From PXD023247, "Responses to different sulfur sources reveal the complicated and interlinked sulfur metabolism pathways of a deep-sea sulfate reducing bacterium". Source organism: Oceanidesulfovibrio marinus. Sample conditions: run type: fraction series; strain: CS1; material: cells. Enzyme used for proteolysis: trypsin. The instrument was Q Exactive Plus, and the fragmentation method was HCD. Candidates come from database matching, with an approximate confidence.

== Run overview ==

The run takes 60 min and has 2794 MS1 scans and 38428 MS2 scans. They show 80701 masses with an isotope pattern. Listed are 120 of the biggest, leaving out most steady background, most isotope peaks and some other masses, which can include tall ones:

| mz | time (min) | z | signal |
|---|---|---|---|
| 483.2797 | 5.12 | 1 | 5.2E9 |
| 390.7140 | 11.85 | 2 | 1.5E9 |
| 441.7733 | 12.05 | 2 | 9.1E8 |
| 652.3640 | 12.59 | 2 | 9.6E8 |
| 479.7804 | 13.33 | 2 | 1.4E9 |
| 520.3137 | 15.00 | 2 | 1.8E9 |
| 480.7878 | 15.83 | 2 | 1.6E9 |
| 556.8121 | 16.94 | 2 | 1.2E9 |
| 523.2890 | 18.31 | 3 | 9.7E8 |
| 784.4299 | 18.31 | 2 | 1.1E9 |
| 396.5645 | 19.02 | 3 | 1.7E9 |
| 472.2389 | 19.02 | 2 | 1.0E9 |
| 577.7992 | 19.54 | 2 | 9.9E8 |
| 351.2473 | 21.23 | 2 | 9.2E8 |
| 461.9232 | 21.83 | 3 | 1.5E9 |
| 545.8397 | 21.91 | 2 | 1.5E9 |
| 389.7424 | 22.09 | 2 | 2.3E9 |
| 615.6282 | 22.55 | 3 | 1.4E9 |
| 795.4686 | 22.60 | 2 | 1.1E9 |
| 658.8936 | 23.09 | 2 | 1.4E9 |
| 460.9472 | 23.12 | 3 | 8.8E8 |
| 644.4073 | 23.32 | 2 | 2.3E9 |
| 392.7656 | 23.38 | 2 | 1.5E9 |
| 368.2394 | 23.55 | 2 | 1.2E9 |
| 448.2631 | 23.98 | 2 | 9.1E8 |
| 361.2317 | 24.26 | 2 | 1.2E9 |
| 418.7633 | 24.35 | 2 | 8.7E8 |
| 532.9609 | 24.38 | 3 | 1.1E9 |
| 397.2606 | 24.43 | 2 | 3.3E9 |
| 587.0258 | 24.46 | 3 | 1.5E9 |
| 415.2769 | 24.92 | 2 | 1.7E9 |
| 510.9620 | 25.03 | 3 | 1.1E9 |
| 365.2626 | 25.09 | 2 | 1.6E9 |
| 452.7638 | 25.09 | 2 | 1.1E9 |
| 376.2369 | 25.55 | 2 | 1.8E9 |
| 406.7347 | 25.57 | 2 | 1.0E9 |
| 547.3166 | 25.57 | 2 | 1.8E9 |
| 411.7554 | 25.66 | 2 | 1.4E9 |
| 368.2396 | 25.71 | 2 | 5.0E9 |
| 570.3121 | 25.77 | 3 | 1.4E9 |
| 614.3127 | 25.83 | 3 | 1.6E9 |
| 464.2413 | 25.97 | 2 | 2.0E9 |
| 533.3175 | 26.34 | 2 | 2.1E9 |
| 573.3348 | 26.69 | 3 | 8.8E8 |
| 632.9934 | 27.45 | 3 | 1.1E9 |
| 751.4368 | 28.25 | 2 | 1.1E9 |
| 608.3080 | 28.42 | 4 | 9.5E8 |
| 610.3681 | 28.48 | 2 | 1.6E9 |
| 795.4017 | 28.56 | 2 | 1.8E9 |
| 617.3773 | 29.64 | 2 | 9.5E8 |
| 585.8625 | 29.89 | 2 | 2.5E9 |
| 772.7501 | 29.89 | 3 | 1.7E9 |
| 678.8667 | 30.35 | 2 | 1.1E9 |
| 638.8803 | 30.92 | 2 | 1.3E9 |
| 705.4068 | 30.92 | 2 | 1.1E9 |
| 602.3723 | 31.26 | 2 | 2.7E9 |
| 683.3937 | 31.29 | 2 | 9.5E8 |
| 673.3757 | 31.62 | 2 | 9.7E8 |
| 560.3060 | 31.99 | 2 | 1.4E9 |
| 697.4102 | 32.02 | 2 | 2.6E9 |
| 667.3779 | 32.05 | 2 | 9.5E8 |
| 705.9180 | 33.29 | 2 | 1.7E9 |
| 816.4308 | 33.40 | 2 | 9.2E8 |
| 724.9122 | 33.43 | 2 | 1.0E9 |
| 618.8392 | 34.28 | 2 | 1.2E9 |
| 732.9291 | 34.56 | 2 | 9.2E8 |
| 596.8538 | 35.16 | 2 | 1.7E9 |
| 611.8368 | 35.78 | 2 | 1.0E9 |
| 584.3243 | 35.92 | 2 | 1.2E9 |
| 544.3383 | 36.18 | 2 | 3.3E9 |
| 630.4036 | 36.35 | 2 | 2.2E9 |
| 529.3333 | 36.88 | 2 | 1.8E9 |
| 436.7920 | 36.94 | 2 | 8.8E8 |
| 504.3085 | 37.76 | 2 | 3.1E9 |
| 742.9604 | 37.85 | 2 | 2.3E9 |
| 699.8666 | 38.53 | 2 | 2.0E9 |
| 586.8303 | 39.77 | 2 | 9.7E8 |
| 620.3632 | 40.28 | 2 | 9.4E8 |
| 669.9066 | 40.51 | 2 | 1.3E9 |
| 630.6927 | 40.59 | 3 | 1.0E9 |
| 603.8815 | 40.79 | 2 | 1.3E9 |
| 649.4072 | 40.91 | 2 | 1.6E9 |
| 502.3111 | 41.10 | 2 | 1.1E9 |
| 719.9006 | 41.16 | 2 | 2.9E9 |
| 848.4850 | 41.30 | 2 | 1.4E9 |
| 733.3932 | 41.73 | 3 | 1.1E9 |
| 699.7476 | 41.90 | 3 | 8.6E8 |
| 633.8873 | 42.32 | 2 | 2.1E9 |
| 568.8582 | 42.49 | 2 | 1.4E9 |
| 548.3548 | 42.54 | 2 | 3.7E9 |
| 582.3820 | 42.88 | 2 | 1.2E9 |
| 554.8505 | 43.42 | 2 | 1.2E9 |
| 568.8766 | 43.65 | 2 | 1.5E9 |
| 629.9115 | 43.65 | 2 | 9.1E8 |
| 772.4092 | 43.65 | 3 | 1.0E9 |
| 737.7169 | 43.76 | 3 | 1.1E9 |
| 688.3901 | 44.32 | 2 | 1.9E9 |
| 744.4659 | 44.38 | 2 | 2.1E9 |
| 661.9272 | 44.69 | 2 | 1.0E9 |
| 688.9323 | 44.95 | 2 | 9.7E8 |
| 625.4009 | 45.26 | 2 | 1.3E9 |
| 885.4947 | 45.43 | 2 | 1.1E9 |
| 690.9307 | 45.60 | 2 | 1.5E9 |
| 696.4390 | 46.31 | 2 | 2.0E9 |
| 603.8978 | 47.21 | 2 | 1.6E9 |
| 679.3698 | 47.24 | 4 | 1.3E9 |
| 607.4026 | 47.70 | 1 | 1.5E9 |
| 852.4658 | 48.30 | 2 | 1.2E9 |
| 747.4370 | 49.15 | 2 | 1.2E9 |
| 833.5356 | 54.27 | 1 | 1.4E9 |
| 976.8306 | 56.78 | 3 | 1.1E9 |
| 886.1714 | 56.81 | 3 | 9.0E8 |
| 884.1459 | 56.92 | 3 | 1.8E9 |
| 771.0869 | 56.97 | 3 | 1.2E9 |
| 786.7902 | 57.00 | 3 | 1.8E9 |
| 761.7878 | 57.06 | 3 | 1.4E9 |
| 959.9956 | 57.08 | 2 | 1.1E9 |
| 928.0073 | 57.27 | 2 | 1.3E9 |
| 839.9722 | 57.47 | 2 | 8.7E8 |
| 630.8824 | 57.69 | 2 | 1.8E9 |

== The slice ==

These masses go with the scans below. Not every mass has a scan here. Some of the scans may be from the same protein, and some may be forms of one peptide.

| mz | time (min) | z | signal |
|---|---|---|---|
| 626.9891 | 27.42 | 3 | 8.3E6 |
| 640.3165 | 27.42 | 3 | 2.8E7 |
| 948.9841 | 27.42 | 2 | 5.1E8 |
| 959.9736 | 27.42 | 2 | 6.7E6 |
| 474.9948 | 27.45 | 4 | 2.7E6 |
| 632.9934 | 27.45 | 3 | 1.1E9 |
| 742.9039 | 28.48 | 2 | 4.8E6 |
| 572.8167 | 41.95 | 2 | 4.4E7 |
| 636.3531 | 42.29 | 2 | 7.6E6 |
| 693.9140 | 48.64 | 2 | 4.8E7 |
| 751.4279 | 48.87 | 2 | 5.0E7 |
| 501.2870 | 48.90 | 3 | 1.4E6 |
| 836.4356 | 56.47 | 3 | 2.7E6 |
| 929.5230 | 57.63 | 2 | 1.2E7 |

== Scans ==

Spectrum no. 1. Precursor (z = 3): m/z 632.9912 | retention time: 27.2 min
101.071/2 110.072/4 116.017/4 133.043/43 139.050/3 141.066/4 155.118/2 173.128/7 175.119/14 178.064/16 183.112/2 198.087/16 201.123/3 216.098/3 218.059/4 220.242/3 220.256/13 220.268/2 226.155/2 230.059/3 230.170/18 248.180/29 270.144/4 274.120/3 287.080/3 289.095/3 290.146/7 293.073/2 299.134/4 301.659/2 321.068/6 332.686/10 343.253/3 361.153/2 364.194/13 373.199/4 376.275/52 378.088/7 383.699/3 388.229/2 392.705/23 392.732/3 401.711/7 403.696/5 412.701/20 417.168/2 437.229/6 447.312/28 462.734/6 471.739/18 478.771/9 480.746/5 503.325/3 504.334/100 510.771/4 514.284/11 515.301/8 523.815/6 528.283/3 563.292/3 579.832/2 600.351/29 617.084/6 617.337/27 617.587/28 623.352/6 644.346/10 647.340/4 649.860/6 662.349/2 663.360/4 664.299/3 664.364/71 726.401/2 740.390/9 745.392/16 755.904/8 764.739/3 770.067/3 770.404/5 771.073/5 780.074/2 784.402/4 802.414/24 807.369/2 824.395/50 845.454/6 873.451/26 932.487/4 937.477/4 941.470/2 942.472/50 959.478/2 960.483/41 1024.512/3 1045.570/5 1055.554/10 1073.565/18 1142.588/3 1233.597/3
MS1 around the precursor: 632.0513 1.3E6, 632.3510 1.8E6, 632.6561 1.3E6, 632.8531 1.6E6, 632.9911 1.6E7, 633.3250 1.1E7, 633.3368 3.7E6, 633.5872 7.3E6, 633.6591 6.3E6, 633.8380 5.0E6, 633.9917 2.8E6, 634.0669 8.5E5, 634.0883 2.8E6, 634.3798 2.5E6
What each peak is:
ion	m/z
y(1)	376.275
y(2)	447.312
y(3)	504.334
y(4)	664.364
y(4)^2+	332.686
y(5)	824.395
y(5)^2+	412.701
y(6)	937.477
y(7)	1024.512
b(1)	343.253
b(3)	515.301
b(4)	644.346
b(5)	745.392
b(6)	802.414
b(7)	873.451
b(8)	960.483
b(9)	1073.565
b(10)	1233.597
y(4)-NH3	647.340
y(5)-NH3	807.369
b(6)-H2O	784.402
b(8)-H2O	942.472
b(9)-H2O	1055.554
a(7)	845.454
a(8)	932.487
a(9)	1045.570
internal-SI-CO	173.128
internal-SI-H2O	183.112
internal-GAS-H2O	198.087
internal-SI	201.123
internal-GAS	216.098
internal-C(cam)G	218.059
internal-IC(cam)	274.120
internal-C(cam)GA	289.095
internal-C(cam)C(cam)-CO	293.073
internal-C(cam)C(cam)	321.068
internal-SIC(cam)	361.153
internal-C(cam)C(cam)G	378.088
immonium C(cam)	133.043
tag ion	230.170
Candidates:
* (tmt)-IGDETGASIC(cam)C(cam)GAK(tmt): confident, 99%

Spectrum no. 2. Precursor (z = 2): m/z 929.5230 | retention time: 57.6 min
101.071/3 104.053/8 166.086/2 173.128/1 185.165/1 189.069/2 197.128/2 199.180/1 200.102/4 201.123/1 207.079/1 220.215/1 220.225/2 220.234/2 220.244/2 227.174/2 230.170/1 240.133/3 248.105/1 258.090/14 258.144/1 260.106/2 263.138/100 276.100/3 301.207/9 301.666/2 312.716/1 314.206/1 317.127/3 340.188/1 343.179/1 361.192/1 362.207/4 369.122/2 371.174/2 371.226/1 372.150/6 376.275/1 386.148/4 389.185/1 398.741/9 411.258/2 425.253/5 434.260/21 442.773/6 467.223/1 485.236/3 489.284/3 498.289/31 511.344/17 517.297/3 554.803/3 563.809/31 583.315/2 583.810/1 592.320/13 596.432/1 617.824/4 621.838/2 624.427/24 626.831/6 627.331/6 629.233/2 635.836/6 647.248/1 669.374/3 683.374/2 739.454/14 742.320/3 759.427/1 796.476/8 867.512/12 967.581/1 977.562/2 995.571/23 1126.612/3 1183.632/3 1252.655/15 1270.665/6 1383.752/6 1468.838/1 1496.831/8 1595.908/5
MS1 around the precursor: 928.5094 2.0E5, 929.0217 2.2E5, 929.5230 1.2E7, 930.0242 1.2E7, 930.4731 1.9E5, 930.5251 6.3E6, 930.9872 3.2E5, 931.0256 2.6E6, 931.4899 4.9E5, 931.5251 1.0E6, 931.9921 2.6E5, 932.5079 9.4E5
What each peak is:
ion	m/z
y(1)	166.086
y(2)	263.138
y(3)	362.207
b(1)	301.207
b(3)	511.344
b(4)	624.427
b(5)	739.454
b(6)	796.476
b(7)	867.512
b(8)	995.571
b(9)	1126.612
b(10)	1183.632
b(11)	1270.665
b(12)	1383.752
b(13)	1496.831
b(14)	1595.908
b(8)-H2O	977.562
b(11)-H2O	1252.655
a(4)	596.432
a(8)	967.581
a(13)	1468.838
internal-SL-CO	173.128
internal-MG	189.069
internal-VP	197.128
internal-IL-CO	199.180
internal-AQ	200.102
internal-SL	201.123
internal-IL	227.174
internal-GSL-H2O	240.133
internal-MGS-H2O	258.090
internal-GSL	258.144
internal-QM	260.106
internal-MGS	276.100
internal-SLL	314.206
internal-QMG	317.127
internal-GSLL	371.226
internal-DGAQ	372.150
internal-MGSL	389.185
immonium Q	101.071
immonium M	104.053
tag ion	230.170
Candidates:
* (tmt)-APILDGAQMGSLLVPF: confident, 99%

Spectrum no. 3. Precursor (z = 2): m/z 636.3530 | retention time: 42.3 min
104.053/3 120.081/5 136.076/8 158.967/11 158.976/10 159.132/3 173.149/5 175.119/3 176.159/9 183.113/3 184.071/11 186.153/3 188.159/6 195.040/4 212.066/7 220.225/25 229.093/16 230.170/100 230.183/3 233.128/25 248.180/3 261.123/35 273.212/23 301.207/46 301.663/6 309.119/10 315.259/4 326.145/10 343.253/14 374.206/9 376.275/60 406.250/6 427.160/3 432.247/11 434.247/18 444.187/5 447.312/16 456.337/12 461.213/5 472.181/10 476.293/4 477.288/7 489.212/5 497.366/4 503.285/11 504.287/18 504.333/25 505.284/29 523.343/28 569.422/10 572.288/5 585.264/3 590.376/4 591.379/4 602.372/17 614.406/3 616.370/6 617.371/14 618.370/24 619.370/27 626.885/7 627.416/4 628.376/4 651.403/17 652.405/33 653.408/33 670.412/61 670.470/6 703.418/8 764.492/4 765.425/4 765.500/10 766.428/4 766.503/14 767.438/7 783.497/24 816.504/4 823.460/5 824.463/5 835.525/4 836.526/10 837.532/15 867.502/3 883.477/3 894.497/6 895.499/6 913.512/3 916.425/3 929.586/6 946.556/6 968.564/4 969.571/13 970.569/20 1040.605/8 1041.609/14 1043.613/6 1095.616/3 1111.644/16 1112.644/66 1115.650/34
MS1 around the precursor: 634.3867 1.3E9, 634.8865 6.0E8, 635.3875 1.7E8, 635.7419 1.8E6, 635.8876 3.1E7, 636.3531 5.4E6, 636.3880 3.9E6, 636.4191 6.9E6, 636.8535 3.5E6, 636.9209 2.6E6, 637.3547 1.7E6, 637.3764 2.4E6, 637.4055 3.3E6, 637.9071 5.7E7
What each peak is:
ion	m/z
y(1)	376.275
y(2)	523.343
y(3)	670.412
y(4)	783.497
y(5)	946.556
y(6)	1043.613
b(2)	229.093
b(3)	326.145
b(4)	489.212
y(3)-H2O	652.405
b(2)-NH3	212.066
b(3)-NH3	309.119
b(4)-NH3	472.181
b(5)-NH3	585.264
a(4)	461.213
immonium F	120.081
immonium Y	136.076
tag ion	230.170
Candidates:
* NNPYIFFK(tmt): confident, 99%

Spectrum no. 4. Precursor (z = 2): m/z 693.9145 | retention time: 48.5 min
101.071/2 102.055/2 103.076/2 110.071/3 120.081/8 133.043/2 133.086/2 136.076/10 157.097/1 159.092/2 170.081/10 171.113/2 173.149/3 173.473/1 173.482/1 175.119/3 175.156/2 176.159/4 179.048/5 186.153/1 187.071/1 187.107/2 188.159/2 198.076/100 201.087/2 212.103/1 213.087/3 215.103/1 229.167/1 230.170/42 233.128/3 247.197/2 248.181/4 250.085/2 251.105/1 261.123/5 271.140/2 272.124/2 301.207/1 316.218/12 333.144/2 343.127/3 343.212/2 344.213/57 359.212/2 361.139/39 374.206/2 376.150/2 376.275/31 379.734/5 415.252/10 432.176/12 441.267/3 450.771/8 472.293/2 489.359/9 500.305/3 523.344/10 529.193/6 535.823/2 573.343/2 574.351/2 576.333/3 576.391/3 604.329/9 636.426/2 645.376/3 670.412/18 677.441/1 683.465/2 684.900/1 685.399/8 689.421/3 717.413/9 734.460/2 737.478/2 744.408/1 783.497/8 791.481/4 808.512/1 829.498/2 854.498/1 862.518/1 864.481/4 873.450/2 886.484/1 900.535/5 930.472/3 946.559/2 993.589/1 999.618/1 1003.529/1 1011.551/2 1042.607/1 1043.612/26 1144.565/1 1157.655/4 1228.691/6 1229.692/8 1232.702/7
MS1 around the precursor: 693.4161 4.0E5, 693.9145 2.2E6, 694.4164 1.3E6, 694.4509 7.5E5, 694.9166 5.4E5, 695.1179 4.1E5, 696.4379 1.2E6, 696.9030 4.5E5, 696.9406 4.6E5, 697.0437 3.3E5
Compared with scan 3, this peptide measures about 115.12 Da heavier. The peaks in common include that scan's y(1), y(2), y(3), y(4), y(5) and y(6). Shifted by that mass: that scan's b(2) to 344.213 (b(1) here), b(3) to 441.267 (b(2) here), b(4) to 604.329 (b(3) here).
What each peak is:
ion	m/z
y(1)	376.275
y(2)	523.344
y(3)	670.412
y(4)	783.497
y(5)	946.559
y(6)	1043.612
b(1)	344.213
b(2)	441.267
b(3)	604.329
b(4)	717.413
b(5)	864.481
b(6)	1011.551
a(1)	316.218
a(3)	576.333
a(4)	689.421
p-NH3^2+	685.399
internal-PYI	374.206
immonium F	120.081
immonium Y	136.076
tag ion	230.170
Candidates:
* (tmt)-NPYIFFK(tmt): confident, 99%

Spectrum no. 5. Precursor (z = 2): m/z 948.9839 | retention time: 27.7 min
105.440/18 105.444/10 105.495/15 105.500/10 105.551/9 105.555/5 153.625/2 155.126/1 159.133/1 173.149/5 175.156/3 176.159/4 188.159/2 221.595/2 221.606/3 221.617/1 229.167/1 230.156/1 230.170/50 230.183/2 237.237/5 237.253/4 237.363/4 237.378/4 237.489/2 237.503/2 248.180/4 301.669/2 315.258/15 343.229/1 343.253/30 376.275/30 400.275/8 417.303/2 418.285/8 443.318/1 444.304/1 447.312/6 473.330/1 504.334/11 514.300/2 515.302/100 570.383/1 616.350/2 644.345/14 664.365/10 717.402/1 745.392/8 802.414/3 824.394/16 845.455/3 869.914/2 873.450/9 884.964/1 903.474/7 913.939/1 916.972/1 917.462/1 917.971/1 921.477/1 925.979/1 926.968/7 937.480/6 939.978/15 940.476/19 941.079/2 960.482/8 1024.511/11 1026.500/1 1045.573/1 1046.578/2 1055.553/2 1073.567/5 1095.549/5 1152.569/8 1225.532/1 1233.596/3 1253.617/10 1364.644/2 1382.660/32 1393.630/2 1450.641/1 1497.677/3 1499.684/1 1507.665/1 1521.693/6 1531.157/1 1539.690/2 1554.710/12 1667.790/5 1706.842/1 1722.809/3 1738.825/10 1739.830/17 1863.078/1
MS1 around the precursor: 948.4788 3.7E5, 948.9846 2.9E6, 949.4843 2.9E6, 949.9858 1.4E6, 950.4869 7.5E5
The same neutral mass as scan 1, in a different charge state and at about the same time. Recurring here: scan 1's b(10), y(1), y(2), y(3), y(4), y(5), y(6) and y(7).
What each peak is:
ion	m/z
y(1)	376.275
y(2)	447.312
y(3)	504.334
y(4)	664.365
y(5)	824.394
y(6)	937.480
y(7)	1024.511
y(8)	1095.549
y(9)	1152.569
y(10)	1253.617
y(11)	1382.660
y(12)	1497.677
y(13)	1554.710
b(1)	343.253
b(2)	400.275
b(3)	515.302
b(4)	644.345
b(5)	745.392
b(6)	802.414
b(7)	873.450
b(8)	960.482
b(9)	1073.567
b(10)	1233.596
b(11)	1393.630
b(12)	1450.641
b(13)	1521.693
y(11)-H2O	1364.644
b(9)-H2O	1055.553
a(1)	315.258
a(4)	616.350
a(5)	717.402
a(7)	845.455
a(9)	1045.573
p-H2O^2+	939.978
p-NH3^2+	940.476
tag ion	230.170
Candidates:
* (tmt)-IGDETGASIC(cam)C(cam)GAK(tmt): confident, 99%

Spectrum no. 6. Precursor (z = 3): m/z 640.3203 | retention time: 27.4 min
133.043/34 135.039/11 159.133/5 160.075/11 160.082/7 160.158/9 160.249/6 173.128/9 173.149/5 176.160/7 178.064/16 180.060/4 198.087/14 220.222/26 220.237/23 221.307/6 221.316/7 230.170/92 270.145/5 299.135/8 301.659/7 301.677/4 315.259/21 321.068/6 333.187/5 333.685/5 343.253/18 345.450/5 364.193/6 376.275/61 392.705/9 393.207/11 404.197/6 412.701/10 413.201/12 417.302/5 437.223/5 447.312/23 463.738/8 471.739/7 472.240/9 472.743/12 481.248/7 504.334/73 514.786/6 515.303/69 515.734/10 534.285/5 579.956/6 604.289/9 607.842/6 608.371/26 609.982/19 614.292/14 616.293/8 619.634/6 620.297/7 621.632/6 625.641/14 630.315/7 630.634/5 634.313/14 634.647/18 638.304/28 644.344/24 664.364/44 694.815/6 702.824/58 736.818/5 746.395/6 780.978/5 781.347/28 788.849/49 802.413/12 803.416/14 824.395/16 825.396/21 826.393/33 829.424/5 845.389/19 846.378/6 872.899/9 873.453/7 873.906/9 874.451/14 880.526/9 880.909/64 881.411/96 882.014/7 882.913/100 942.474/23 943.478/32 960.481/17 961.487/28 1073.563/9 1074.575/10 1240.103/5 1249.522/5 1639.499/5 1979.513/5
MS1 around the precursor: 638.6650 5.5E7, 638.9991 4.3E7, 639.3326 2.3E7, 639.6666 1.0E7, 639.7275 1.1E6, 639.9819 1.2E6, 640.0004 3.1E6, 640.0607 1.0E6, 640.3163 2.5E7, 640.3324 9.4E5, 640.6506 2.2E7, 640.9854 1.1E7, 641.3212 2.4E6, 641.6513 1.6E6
What each peak is: none made
Candidates: no reliable match

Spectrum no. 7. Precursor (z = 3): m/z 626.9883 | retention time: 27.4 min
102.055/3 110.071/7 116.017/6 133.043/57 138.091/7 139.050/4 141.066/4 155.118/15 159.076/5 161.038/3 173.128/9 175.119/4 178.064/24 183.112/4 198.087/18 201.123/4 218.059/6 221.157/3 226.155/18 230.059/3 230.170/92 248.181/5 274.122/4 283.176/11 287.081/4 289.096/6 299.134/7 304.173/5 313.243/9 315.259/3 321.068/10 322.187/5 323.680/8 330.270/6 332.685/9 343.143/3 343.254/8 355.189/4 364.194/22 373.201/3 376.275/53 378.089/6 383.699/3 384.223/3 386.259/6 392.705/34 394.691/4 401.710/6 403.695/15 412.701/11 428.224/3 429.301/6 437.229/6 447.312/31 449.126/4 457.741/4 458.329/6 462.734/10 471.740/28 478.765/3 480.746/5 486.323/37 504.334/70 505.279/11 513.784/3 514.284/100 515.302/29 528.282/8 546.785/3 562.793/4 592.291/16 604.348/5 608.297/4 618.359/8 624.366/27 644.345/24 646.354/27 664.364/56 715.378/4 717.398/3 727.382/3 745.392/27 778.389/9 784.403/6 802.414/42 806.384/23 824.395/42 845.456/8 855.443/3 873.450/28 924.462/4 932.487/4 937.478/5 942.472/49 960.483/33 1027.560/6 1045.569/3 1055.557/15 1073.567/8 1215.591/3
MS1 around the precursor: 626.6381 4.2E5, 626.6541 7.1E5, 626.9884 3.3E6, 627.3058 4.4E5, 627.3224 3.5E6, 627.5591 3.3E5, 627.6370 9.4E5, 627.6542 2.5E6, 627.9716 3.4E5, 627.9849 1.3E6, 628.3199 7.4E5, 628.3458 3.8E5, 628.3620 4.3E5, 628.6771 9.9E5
Compared with scan 1, this peptide measures about 18.01 Da lighter. The peaks in common include scan 1's y(1), y(2), y(3), y(4), y(4)^2+, y(5), y(5)^2+ and y(6). Shifted by that mass: scan 1's b(8) to 942.472, b(9) to 1055.557, b(10) to 1215.591.
What each peak is:
ion	m/z
y(1)	376.275
y(2)	447.312
y(3)	504.334
y(4)	664.364
y(4)^2+	332.685
y(5)	824.395
y(5)^2+	412.701
y(6)	937.478
b(1)	343.254
b(3)	515.302
b(4)	644.345
b(5)	745.392
b(6)	802.414
b(7)	873.450
b(8)	942.472
b(9)	1055.557
b(10)	1215.591
y(2)-H2O	429.301
y(3)-H2O	486.323
y(4)-H2O	646.354
b(5)-H2O	727.382
b(6)-H2O	784.403
b(7)-H2O	855.443
b(8)-H2O	924.462
a(1)	315.259
a(5)	717.398
a(7)	845.456
a(9)	1027.560
internal-GAS(-h2o)	198.087
internal-C(cam)GA	289.096
internal-TGAS(-h2o)	299.134
internal-S(-h2o)IC(cam)	343.143
internal-C(cam)C(cam)G	378.089
internal-C(cam)C(cam)GA	449.126
immonium E	102.055
immonium C(cam)	133.043
tag ion	230.170
Candidates:
* (tmt)-IGDETGAS(-h2o)IC(cam)C(cam)GAK(tmt): fairly confident, 90%

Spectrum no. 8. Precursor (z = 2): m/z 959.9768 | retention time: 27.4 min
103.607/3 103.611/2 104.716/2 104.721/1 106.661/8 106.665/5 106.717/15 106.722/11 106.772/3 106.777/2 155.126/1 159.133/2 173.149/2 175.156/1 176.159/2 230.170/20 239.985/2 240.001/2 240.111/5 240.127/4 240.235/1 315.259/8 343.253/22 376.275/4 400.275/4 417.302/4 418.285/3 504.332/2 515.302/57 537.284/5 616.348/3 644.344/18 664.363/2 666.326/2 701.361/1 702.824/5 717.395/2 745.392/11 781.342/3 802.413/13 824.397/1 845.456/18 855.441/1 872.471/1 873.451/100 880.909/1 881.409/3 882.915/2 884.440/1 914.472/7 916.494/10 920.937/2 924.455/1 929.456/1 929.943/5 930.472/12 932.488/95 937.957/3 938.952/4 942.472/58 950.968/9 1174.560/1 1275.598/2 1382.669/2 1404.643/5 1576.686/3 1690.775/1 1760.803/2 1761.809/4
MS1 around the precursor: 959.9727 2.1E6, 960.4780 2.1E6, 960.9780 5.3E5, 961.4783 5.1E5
What each peak is: none made
Candidates: not identified

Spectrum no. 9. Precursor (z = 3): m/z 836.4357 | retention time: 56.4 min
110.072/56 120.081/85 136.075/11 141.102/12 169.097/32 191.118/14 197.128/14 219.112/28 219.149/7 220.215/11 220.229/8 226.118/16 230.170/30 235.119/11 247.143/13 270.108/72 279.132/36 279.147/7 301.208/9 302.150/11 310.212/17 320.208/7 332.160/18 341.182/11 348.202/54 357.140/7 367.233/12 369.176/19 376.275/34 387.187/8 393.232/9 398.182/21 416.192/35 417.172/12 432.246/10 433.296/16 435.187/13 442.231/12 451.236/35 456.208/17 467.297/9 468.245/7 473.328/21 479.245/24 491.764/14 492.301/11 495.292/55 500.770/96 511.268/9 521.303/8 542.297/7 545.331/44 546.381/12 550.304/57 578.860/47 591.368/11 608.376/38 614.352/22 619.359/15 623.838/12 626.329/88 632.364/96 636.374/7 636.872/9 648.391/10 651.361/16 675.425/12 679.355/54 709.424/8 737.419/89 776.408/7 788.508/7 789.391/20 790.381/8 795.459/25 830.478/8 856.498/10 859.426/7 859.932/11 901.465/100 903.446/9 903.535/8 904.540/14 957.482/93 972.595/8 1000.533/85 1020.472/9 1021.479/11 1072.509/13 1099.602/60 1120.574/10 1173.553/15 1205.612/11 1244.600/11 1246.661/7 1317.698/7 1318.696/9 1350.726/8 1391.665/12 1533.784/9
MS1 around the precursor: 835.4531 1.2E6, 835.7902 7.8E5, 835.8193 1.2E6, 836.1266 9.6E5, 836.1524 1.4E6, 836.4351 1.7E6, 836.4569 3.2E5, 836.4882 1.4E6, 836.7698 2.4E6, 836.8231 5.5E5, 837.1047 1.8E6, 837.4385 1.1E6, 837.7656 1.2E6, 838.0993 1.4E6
What each peak is: none made
Candidates: unknown
Several fragments fit a peptide of similar m/z: (tmt)-AVGGFDEDLAIFHDIELGK(tmt), charge 3, m/z 835.45; its peaks: y(1) 376.275, y(2) 433.296, y(3) 546.381, y(4) 675.425, b(6) 776.408, y(5) 788.508, y(6) 903.535, b(11) 1317.698

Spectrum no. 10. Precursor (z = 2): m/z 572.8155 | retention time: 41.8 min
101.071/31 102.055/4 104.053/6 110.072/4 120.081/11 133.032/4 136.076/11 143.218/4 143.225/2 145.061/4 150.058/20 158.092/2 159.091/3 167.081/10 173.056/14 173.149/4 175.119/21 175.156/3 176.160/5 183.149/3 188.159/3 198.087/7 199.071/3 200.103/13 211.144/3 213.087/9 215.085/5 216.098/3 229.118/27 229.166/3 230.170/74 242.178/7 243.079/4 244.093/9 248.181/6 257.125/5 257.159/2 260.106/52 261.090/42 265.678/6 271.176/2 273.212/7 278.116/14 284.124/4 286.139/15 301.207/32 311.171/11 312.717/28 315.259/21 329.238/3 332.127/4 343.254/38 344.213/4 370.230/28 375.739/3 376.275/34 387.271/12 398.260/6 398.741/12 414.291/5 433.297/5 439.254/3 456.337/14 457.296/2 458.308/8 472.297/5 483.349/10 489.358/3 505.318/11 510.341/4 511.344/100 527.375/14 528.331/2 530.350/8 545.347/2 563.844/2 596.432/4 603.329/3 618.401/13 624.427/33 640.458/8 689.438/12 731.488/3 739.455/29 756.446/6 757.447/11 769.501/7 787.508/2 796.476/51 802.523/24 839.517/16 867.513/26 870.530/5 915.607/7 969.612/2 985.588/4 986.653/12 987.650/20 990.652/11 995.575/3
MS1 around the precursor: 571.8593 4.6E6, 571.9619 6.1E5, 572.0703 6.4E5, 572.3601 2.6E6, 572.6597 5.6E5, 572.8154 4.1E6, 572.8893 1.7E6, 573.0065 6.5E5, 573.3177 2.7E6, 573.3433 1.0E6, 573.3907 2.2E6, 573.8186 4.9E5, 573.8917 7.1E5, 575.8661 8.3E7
Relative to scan 2, this peptide measures about 713.41 Da lighter. Shared peaks include that scan's b(1), b(3), b(4), b(5), b(6), b(7) and b(8).
What each peak is:
ion	m/z
y(1)	150.058
y(2)	278.116
b(1)	301.207
b(2)	398.260
b(3)	511.344
b(4)	624.427
b(5)	739.455
b(6)	796.476
b(7)	867.513
b(8)	995.575
y(2)-H2O	260.106
y(2)-NH3	261.090
y(3)-NH3	332.127
a(1)	273.212
a(3)	483.349
a(4)	596.432
a(7)	839.517
internal-DGA	244.093
internal-GAQ	257.125
internal-LDG	286.139
internal-PILD	439.254
immonium Q	101.071
immonium M	104.053
tag ion	230.170
Candidates:
* (tmt)-APILDGAQM: confident, 99%

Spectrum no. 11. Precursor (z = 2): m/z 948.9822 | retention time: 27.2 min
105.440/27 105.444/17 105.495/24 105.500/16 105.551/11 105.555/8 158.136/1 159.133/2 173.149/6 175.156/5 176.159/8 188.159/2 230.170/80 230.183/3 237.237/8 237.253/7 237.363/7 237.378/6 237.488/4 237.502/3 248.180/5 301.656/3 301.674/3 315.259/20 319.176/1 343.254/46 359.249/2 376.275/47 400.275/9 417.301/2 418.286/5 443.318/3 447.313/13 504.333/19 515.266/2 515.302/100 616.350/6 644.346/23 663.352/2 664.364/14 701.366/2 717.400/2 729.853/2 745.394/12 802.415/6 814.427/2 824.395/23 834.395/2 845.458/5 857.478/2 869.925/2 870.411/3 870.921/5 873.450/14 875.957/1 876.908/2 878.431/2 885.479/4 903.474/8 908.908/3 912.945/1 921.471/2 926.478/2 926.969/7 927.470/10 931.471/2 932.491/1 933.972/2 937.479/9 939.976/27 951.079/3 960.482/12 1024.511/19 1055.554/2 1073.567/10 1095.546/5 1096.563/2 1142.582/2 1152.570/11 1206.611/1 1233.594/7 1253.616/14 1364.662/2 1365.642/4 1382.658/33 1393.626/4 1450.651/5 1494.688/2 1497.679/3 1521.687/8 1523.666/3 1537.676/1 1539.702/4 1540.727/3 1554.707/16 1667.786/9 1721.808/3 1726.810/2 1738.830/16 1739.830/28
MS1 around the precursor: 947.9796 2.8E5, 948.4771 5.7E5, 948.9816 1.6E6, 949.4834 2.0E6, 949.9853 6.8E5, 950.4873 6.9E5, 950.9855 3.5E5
The same neutral mass as scan 1, in a different charge state and at about the same time. Recurring here: that scan's b(10), y(1), y(2), y(3), y(4), y(5), y(6) and y(7).
What each peak is:
ion	m/z
y(1)	376.275
y(2)	447.313
y(3)	504.333
y(4)	664.364
y(5)	824.395
y(6)	937.479
y(7)	1024.511
y(8)	1095.546
y(9)	1152.570
y(10)	1253.616
y(11)	1382.658
y(12)	1497.679
y(13)	1554.707
b(1)	343.254
b(2)	400.275
b(3)	515.302
b(4)	644.346
b(5)	745.394
b(6)	802.415
b(7)	873.450
b(8)	960.482
b(9)	1073.567
b(10)	1233.594
b(11)	1393.626
b(12)	1450.651
b(13)	1521.687
y(1)-NH3	359.249
y(11)-NH3	1365.642
y(13)-NH3	1537.676
b(9)-H2O	1055.554
a(1)	315.259
a(4)	616.350
a(5)	717.400
a(7)	845.458
a(8)	932.491
p-H2O^2+	939.976
tag ion	230.170
Candidates:
* (tmt)-IGDETGASIC(cam)C(cam)GAK(tmt): confident, 99%

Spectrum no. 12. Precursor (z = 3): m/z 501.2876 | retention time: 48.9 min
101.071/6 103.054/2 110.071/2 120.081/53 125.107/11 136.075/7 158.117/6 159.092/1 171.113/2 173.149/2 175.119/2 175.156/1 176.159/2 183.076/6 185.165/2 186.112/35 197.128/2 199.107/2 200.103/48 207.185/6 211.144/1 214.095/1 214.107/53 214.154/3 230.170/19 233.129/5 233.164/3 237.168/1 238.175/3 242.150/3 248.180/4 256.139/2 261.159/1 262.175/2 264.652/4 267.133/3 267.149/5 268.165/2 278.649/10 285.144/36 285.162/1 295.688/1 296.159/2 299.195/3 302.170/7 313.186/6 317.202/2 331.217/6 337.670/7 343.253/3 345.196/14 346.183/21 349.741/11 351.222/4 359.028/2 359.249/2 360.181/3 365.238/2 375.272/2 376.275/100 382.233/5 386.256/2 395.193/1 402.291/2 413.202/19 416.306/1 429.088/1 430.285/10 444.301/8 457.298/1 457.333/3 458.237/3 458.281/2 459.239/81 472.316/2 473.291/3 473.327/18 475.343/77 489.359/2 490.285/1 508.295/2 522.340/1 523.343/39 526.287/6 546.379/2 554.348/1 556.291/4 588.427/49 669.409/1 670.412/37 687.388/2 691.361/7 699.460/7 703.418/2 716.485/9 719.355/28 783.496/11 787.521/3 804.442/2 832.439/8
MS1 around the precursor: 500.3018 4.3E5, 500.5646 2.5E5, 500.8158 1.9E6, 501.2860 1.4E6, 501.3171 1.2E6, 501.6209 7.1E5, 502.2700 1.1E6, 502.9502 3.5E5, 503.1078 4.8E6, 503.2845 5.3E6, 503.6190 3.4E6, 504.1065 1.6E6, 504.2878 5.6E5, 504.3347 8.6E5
Against scan 3, the neutral mass is about 230.15 Da heavier. The peaks in common include scan 3's y(1), y(2), y(3) and y(4). Shifted by that mass: that scan's b(2) to 459.239, b(3) to 556.291, b(4) to 719.355.
What each peak is:
ion	m/z
y(1)	376.275
y(2)	523.343
y(2)^2+	262.175
y(3)	670.412
y(4)	783.496
b(1)	345.196
b(2)	459.239
b(3)	556.291
b(4)	719.355
b(5)	832.439
y(1)-NH3	359.249
a(1)	317.202
a(4)	691.361
a(5)	804.442
immonium F	120.081
immonium Y	136.075
tag ion	230.170
Candidates:
* (tmt)-N(deam)NPYIFFK(tmt): confident, 98%

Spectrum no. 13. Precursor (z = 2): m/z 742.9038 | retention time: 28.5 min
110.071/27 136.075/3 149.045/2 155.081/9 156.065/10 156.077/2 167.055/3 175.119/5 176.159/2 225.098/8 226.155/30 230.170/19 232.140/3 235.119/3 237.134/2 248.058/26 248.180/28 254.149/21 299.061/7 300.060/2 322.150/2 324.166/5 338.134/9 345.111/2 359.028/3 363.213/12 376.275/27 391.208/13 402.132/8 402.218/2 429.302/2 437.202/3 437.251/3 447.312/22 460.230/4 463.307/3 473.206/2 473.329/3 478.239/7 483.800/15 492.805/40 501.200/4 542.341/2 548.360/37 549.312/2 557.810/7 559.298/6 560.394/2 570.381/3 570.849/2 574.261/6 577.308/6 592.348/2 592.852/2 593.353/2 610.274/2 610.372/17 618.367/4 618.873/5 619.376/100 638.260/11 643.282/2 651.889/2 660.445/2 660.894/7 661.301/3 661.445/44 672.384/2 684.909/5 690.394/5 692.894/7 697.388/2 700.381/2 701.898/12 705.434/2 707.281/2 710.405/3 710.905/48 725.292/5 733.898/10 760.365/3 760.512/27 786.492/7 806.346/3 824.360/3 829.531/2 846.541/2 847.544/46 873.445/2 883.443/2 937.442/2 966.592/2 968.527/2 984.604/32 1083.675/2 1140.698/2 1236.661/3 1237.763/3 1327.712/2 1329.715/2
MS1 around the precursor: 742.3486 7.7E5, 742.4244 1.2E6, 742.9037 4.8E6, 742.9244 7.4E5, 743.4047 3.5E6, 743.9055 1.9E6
What each peak is: none made
Candidates: none found

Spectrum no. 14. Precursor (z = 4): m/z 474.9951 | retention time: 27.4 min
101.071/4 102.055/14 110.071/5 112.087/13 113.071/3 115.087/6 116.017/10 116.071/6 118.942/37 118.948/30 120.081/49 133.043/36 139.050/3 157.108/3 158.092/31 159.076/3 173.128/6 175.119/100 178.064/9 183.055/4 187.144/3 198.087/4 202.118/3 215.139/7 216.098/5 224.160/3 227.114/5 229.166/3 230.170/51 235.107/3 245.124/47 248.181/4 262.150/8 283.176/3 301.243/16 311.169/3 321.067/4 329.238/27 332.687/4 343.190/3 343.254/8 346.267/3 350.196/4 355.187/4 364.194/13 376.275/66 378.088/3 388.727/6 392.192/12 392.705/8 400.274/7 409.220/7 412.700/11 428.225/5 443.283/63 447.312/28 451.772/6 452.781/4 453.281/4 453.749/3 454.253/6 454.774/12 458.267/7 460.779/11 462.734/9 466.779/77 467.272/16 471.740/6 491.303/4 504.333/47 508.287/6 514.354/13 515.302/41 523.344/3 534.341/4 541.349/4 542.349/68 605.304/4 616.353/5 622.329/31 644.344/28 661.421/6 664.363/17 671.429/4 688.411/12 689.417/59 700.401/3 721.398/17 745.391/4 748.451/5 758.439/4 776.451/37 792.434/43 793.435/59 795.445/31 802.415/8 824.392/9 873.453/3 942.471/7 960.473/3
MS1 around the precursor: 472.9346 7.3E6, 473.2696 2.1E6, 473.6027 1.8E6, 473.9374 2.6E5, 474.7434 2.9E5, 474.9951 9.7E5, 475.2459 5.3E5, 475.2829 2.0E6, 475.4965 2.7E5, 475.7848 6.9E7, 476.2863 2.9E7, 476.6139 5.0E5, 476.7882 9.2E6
Same neutral mass as scan 1, in a different charge state and at about the same time. Shared peaks include scan 1's b(8), y(1), y(2), y(3), y(4), y(4)^2+, y(5) and y(5)^2+.
What each peak is:
ion	m/z
y(1)	376.275
y(2)	447.312
y(2)^2+	224.160
y(3)	504.333
y(4)	664.363
y(4)^2+	332.687
y(5)	824.392
y(5)^2+	412.700
b(1)	343.254
b(2)	400.274
b(3)	515.302
b(4)	644.344
b(5)	745.391
b(6)	802.415
b(7)	873.453
b(8)	960.473
b(8)-H2O	942.471
a(4)	616.353
immonium E	102.055
immonium C(cam)	133.043
tag ion	230.170
Candidates:
* (tmt)-IGDETGASIC(cam)C(cam)GAK(tmt): confident, 99%

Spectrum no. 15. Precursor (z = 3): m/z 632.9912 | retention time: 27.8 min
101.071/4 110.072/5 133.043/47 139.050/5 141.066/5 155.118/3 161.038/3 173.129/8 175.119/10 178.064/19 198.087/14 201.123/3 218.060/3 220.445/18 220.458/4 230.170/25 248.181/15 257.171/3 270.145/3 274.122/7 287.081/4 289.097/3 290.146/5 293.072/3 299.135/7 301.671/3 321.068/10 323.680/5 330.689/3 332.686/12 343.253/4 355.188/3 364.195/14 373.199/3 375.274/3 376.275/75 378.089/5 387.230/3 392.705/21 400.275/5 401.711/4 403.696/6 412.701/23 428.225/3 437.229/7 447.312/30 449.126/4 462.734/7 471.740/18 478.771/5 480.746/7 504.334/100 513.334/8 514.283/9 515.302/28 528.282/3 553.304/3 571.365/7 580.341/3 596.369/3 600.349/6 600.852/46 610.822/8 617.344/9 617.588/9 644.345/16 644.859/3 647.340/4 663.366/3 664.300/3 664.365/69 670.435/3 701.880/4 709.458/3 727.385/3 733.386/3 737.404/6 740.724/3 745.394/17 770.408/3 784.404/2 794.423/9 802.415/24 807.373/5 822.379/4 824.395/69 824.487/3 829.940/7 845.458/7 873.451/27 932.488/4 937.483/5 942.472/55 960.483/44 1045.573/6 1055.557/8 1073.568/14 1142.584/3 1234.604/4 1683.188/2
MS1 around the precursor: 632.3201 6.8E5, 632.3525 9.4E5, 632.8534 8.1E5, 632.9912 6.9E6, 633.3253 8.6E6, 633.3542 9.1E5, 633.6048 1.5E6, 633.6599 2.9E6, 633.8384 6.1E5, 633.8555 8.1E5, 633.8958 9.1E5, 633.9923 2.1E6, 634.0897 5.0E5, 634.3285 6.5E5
Same precursor as scan 1. Shared peaks include scan 1's y(1), y(2), y(3), y(4), y(4)^2+, y(5), y(5)^2+ and y(6).
What each peak is:
ion	m/z
y(1)	376.275
y(2)	447.312
y(3)	504.334
y(4)	664.365
y(4)^2+	332.686
y(5)	824.395
y(5)^2+	412.701
y(6)	937.483
b(1)	343.253
b(2)	400.275
b(3)	515.302
b(4)	644.345
b(5)	745.394
b(6)	802.415
b(7)	873.451
b(8)	960.483
b(9)	1073.568
y(4)-NH3	647.340
y(5)-NH3	807.373
b(5)-H2O	727.385
b(6)-H2O	784.404
b(8)-H2O	942.472
b(9)-H2O	1055.557
a(7)	845.458
a(8)	932.488
a(9)	1045.573
internal-SI-CO	173.129
internal-SI	201.123
internal-C(cam)G	218.060
internal-IC(cam)	274.122
internal-C(cam)GA	289.097
internal-C(cam)C(cam)-CO	293.072
internal-C(cam)C(cam)	321.068
internal-C(cam)C(cam)G	378.089
internal-C(cam)C(cam)GA	449.126
immonium C(cam)	133.043
tag ion	230.170
Candidates:
* (tmt)-IGDETGASIC(cam)C(cam)GAK(tmt): confident, 99%

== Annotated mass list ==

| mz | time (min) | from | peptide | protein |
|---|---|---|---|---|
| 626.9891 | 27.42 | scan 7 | (tmt)-IGDETGAS(-h2o)IC(cam)C(cam)GAK(tmt) | dsrA |
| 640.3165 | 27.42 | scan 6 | unassigned | - |
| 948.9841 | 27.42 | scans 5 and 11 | (tmt)-IGDETGASIC(cam)C(cam)GAK(tmt) | dsrA |
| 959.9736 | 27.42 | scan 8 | unassigned | - |
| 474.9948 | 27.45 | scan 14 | (tmt)-IGDETGASIC(cam)C(cam)GAK(tmt) | dsrA |
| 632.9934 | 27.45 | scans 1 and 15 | (tmt)-IGDETGASIC(cam)C(cam)GAK(tmt) | dsrA |
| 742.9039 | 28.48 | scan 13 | unassigned | - |
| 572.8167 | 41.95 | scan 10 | (tmt)-APILDGAQM | dsrA |
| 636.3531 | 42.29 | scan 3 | NNPYIFFK(tmt) | dsrA |
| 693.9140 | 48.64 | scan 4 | (tmt)-NPYIFFK(tmt) | dsrA |
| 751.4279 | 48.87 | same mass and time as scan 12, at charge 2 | (tmt)-N(deam)NPYIFFK(tmt) | dsrA |
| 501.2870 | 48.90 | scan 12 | (tmt)-N(deam)NPYIFFK(tmt) | dsrA |
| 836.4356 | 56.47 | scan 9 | unassigned | - |
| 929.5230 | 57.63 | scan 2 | (tmt)-APILDGAQMGSLLVPF | dsrA |

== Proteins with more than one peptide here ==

- Scans 1, 2, 3, 4, 5, 7, 10, 11, 12, 14 and 15: 5 peptides of Dissimilatory-type sulfite reductase subunit alpha (dsrA, A0A6P1ZMT0). These scans cover residues 319-348 and 409-416 of its 437 residues.